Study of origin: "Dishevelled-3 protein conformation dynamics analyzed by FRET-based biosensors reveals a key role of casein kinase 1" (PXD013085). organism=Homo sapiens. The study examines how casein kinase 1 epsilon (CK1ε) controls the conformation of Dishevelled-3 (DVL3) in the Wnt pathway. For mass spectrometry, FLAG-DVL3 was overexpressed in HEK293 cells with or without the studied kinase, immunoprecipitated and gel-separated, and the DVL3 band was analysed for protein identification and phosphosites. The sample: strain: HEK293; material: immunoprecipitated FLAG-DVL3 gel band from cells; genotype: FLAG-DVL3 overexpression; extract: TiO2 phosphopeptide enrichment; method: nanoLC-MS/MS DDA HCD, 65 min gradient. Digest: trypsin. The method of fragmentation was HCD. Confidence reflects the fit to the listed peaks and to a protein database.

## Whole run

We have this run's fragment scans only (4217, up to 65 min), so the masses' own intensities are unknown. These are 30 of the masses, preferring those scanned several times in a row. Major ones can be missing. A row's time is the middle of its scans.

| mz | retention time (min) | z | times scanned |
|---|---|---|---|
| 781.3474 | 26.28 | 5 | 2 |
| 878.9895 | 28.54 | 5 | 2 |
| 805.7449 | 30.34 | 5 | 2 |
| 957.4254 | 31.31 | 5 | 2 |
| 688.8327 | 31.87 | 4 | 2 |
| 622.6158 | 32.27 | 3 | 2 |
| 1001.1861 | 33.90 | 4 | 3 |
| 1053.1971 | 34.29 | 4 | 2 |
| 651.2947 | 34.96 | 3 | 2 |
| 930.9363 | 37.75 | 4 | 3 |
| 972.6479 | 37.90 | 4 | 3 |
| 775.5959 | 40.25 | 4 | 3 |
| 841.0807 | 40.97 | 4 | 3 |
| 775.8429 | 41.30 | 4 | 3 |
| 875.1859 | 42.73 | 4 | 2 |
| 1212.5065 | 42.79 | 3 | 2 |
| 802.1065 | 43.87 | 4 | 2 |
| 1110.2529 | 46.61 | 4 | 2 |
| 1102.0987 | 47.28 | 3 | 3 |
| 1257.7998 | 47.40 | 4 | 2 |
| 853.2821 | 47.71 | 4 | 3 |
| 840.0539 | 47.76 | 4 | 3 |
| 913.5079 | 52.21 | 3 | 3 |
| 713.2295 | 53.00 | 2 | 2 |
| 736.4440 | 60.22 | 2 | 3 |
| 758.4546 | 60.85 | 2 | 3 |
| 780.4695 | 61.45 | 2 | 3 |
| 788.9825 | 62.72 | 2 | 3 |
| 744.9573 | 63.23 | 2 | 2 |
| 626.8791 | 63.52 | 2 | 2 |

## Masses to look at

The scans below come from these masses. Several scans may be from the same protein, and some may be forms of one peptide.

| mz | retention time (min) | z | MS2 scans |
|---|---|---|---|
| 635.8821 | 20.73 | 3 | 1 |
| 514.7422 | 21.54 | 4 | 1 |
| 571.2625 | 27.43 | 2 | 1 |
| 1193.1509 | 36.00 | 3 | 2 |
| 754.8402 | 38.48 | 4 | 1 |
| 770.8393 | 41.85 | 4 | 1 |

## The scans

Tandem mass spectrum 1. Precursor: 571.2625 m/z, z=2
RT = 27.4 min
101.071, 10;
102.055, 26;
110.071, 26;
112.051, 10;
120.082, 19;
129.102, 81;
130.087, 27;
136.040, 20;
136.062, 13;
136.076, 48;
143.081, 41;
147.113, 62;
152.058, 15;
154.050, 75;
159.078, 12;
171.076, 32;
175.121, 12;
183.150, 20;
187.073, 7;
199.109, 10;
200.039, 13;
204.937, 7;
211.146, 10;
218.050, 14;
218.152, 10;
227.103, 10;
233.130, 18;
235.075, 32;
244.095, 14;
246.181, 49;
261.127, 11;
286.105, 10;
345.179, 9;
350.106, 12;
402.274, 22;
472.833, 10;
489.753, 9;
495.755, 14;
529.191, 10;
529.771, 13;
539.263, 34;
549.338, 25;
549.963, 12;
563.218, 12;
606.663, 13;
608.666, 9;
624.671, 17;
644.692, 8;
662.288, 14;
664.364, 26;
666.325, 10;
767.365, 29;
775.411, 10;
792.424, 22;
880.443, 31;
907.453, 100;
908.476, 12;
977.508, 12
Matches:
- SM[Oxidation]DQDFGVVK: very high, 99%
From: Segment polarity protein dishevelled homolog DVL-2 (DVL2, O14641) (or a close relative)
Peak identities:
147.113 → y1
246.181 → y2
402.274 → y4
549.338 → y5
664.364 → y6
792.424 → y7
907.453 → y8
235.075 → b2
350.106 → b3
129.102 → y1-H2O
130.087 → y1-NH3
171.076 → b2-CH4SO
286.105 → b3-CH4SO
529.191 → b5-CH4SO
539.263 → prec-CH4SO 2+
101.071 → imm(Q)
120.082 → imm(F)

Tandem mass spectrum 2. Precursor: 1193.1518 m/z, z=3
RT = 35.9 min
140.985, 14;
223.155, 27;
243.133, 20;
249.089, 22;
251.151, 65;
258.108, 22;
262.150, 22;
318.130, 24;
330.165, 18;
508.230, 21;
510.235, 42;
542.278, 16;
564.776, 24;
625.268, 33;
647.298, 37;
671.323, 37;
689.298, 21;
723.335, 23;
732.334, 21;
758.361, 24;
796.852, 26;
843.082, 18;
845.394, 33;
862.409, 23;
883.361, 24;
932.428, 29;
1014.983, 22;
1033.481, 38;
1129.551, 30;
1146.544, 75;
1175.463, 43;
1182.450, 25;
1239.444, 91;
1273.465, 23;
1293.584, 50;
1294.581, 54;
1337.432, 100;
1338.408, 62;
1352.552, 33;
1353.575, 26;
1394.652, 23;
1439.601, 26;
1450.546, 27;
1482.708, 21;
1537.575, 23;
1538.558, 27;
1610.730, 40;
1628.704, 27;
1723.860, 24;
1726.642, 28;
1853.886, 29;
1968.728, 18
Matches:
- HLAGYESSSTLM[Oxidation]TSELESTSLGDS[Phospho]DEEDTM[Oxidation]SR: very high, 99%
From: Segment polarity protein dishevelled homolog DVL-2 (DVL2, O14641)
Peak identities:
262.150 → y2
510.235 → y4
625.268 → y5
883.361 → y7
1337.432 → y11
1450.546 → y12
1537.575 → y13
251.151 → b2
542.278 → b5
671.323 → b6
758.361 → b7
845.394 → b8
932.428 → b9
1033.481 → b10
1146.544 → b11
1293.584 → b12
647.298 → b12 2+
1394.652 → b13
1610.730 → b15
862.409 → b16 2+
1182.450 → y10-H3PO4
1239.444 → y11-H3PO4
1352.552 → y12-H3PO4
1439.601 → y13-H3PO4
508.230 → b10-H2O 2+
564.776 → b11-H2O 2+
732.334 → b14-H2O 2+
796.852 → b15-H2O 2+
223.155 → a2
1294.581 → b12 iso1

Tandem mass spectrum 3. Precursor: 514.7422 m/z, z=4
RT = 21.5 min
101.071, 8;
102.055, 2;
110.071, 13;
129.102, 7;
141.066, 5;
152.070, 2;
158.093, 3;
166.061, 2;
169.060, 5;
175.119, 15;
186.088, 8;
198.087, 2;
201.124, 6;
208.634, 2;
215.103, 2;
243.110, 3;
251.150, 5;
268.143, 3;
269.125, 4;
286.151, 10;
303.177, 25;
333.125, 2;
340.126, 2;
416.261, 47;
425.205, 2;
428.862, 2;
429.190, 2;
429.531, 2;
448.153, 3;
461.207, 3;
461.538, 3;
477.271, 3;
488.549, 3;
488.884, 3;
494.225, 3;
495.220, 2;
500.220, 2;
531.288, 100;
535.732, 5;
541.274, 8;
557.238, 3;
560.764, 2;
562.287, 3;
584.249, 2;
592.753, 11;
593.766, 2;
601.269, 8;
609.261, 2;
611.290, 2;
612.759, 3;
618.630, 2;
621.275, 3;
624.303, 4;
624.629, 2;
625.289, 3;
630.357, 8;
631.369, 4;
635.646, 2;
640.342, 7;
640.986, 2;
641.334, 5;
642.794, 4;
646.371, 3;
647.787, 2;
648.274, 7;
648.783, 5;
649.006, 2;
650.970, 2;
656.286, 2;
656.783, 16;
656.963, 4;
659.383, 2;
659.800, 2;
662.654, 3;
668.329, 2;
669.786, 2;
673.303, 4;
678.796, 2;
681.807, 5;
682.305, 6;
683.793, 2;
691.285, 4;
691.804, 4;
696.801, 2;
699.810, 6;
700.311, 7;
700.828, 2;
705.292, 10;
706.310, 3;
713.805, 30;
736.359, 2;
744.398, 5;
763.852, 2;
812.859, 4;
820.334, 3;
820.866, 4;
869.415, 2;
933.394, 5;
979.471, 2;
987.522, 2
Matches:
- ANM[Oxidation]DKDELHNQNVDLQR: very high, 99%
From: Dixin (DIXDC1, Q155Q3)
Peak identities:
175.119 → y1
303.177 → y2
416.261 → y3
208.634 → y3 2+
531.288 → y4
630.357 → y5
744.398 → y6
562.287 → y9 2+
186.088 → b2
333.125 → b3
448.153 → b4
933.394 → b8
535.732 → b9 2+
592.753 → b10 2+
656.783 → b11 2+
713.805 → b12 2+
286.151 → y2-NH3
169.060 → b2-NH3
269.125 → b3-CH4SO
648.274 → b11-NH3 2+
705.292 → b12-NH3 2+
158.093 → a2
215.103 → int VD
243.110 → int NQ
251.150 → int LH
495.220 → int DELH
101.071 → imm(Q)
102.055 → imm(E)
110.071 → imm(H)

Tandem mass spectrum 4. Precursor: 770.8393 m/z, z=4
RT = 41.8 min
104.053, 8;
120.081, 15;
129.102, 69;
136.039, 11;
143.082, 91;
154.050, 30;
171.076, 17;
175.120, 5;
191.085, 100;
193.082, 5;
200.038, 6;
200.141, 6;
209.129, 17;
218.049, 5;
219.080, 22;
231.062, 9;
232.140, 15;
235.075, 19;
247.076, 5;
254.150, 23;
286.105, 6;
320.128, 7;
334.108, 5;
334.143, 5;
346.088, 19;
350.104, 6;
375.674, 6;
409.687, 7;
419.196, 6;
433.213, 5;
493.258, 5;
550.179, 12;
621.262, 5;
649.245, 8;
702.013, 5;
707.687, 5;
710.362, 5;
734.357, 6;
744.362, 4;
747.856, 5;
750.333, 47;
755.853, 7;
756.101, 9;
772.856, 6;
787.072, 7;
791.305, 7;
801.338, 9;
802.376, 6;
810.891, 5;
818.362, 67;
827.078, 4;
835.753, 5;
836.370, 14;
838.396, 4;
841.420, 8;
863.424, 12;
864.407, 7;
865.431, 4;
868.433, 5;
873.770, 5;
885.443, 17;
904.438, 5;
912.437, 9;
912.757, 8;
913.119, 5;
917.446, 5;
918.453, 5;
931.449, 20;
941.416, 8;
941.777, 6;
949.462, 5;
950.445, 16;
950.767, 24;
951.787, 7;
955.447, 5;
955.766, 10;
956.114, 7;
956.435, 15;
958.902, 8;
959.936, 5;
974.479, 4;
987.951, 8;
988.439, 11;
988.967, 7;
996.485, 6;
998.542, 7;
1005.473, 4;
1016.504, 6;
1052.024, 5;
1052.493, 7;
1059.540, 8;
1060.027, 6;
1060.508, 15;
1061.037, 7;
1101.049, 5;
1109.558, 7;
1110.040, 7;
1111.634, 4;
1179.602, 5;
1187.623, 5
Matches:
- SMDQDFGVVKEEIS[Phospho]DDNARLPC[Carbamidomethyl]FNGR with an M+1 precursor: high, 90%
From: Segment polarity protein dishevelled homolog DVL-2 (DVL2, O14641)
Peak identities:
175.120 → y1
232.140 → y2
493.258 → y4
750.333 → y6
375.674 → y6 2+
863.424 → y7
801.338 → y13 2+
219.080 → b2
334.108 → b3
1101.049 → y19-H3PO4 2+
191.085 → a2
320.128 → int DFG
419.196 → int DFGV
104.053 → imm(M)
120.081 → imm(F)

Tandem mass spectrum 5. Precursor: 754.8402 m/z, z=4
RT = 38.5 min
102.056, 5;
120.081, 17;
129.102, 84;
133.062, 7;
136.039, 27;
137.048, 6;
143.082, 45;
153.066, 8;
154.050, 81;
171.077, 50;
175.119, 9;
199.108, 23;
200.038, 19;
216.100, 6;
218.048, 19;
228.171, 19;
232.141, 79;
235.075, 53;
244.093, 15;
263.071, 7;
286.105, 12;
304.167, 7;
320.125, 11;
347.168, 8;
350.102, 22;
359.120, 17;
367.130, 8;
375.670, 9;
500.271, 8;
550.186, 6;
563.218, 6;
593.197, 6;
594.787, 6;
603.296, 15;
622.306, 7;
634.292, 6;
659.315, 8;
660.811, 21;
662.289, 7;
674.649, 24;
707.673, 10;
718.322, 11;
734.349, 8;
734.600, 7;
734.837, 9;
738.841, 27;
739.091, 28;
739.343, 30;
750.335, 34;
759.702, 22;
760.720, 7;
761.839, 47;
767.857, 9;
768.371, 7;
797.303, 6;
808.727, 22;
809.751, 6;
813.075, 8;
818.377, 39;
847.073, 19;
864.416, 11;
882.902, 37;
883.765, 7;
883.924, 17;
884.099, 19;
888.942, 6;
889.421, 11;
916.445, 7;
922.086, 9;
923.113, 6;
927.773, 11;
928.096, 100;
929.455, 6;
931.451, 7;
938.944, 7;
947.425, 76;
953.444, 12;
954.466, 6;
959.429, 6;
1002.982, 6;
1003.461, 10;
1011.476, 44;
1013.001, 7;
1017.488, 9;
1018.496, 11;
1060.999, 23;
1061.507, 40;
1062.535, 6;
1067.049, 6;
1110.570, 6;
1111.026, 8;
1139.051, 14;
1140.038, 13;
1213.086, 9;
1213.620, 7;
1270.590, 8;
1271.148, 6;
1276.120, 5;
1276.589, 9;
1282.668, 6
Matches:
- SM[Oxidation]DQDFGVVKEEISDDNARLPC[Carbamidomethyl]FN[Deamidated]GR: high, 85%
- SM[Oxidation]DQDFGVVKEEISDDN[Deamidated]ARLPC[Carbamidomethyl]FNGR: very low, 10%
Same sequence; the site is what is uncertain.
From: Segment polarity protein dishevelled homolog DVL-2 (DVL2, O14641)
Peak identities (top candidate):
175.119 → y1
232.141 → y2
347.168 → y3
603.296 → y10 2+
660.811 → y11 2+
718.322 → y12 2+
761.839 → y13 2+
818.377 → y14 2+
882.902 → y15 2+
947.425 → y16 2+
1011.476 → y17 2+
674.649 → y17 3+
1060.999 → y18 2+
707.673 → y18 3+
1139.051 → y20 2+
759.702 → y20 3+
808.727 → y21 3+
847.073 → y22 3+
928.096 → y24 3+
235.075 → b2
350.102 → b3
594.787 → y10-NH3 2+
171.077 → b2-CH4SO
286.105 → b3-CH4SO
738.841 → b13-H2O 2+
750.335 → prec-H2O 4+
216.100 → int DQ-CO
228.171 → int VK
244.093 → int DQ
263.071 → int M[Oxidation]D
304.167 → int FGV
320.125 → int DFG
359.120 → int DQD
500.271 → int KEEI
102.056 → imm(E)
120.081 → imm(F)
739.343 → b13-H2O 2+ iso1
1061.507 → y18 2+ iso1

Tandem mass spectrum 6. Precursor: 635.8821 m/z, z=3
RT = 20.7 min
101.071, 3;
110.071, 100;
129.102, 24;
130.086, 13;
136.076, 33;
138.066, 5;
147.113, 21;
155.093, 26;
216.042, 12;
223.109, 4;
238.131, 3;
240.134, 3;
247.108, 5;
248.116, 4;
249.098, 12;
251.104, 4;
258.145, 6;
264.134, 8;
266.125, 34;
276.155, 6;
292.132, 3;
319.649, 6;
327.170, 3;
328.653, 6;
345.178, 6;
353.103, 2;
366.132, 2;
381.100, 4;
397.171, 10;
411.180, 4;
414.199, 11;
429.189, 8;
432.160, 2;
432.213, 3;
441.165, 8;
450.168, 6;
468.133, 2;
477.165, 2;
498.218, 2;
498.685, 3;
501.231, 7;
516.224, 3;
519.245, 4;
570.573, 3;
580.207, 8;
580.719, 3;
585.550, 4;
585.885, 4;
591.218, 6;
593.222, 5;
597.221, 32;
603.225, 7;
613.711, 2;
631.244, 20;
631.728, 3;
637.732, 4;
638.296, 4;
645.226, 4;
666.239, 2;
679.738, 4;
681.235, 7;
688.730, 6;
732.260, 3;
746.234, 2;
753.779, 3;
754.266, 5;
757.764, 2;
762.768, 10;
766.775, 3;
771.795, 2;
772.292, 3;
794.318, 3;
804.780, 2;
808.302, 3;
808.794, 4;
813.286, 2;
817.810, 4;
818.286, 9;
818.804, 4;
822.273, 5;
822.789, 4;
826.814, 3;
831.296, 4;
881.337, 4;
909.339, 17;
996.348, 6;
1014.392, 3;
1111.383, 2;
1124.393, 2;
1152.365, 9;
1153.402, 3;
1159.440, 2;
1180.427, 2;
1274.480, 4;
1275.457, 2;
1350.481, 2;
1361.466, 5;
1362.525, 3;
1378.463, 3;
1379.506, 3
Matches:
- HQYSDYDY[Phospho]HSSS[Phospho]EK: moderate, 70%
- HQYSDYDY[Phospho]HSS[Phospho]SEK: very low, 20%
- HQYSDYDY[Phospho]HS[Phospho]SSEK: very low, 5%
Same sequence; the site is what is uncertain.
From: Tight junction protein 2 (TJP2, Q9UDY2)
Peak identities (top candidate):
147.113 → y1
276.155 → y2
754.266 → y6
266.125 → b2
429.189 → b3
516.224 → b4
631.244 → b5
794.318 → b6
909.339 → b7
1152.365 → b8
645.226 → b9 2+
688.730 → b10 2+
732.260 → b11 2+
129.102 → y1-H2O
130.086 → y1-NH3
258.145 → y2-H2O
345.178 → y3-H3PO4
432.213 → y4-H3PO4
519.245 → y5-H3PO4
328.653 → y6-H3PO4 2+
450.168 → y7-H3PO4 2+
1379.506 → y11-H3PO4
248.116 → b2-H2O
249.098 → b2-NH3
411.180 → b3-H2O
498.218 → b4-H2O
679.738 → b10-H2O 2+
831.296 → b13-H3PO4 2+
238.131 → a2
881.337 → a7
603.225 → prec-H3PO4 3+
223.109 → int YS-CO
251.104 → int YS
366.132 → int YSD
101.071 → imm(Q)
110.071 → imm(H)
136.076 → imm(Y)
216.042 → imm(Y(ph))

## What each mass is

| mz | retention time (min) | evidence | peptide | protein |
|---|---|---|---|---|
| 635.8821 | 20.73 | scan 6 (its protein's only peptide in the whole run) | HQYSDYDY[Phospho]HSSS[Phospho]EK (site uncertain) | TJP2 (rests on one peptide) |
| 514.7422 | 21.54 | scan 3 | ANM[Oxidation]DKDELHNQNVDLQR | DIXDC1 |
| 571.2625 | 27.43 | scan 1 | SM[Oxidation]DQDFGVVK | DVL2 (or a close relative) |
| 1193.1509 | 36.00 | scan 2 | HLAGYESSSTLM[Oxidation]TSELESTSLGDS[Phospho]DEEDTM[Oxidation]SR | DVL2 |
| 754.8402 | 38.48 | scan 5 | SM[Oxidation]DQDFGVVKEEISDDNARLPC[Carbamidomethyl]FN[Deamidated]GR (site uncertain) | DVL2 |
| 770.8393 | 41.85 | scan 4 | SMDQDFGVVKEEIS[Phospho]DDNARLPC[Carbamidomethyl]FNGR with an M+1 precursor | DVL2 |

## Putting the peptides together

- Scans 1, 2, 4 and 5: 3 peptides of Segment polarity protein dishevelled homolog DVL-2 (DVL2, O14641). These scans cover residues 59-84 and 188-219 of its 736 residues. 1 of the peptides could also come from a close relative.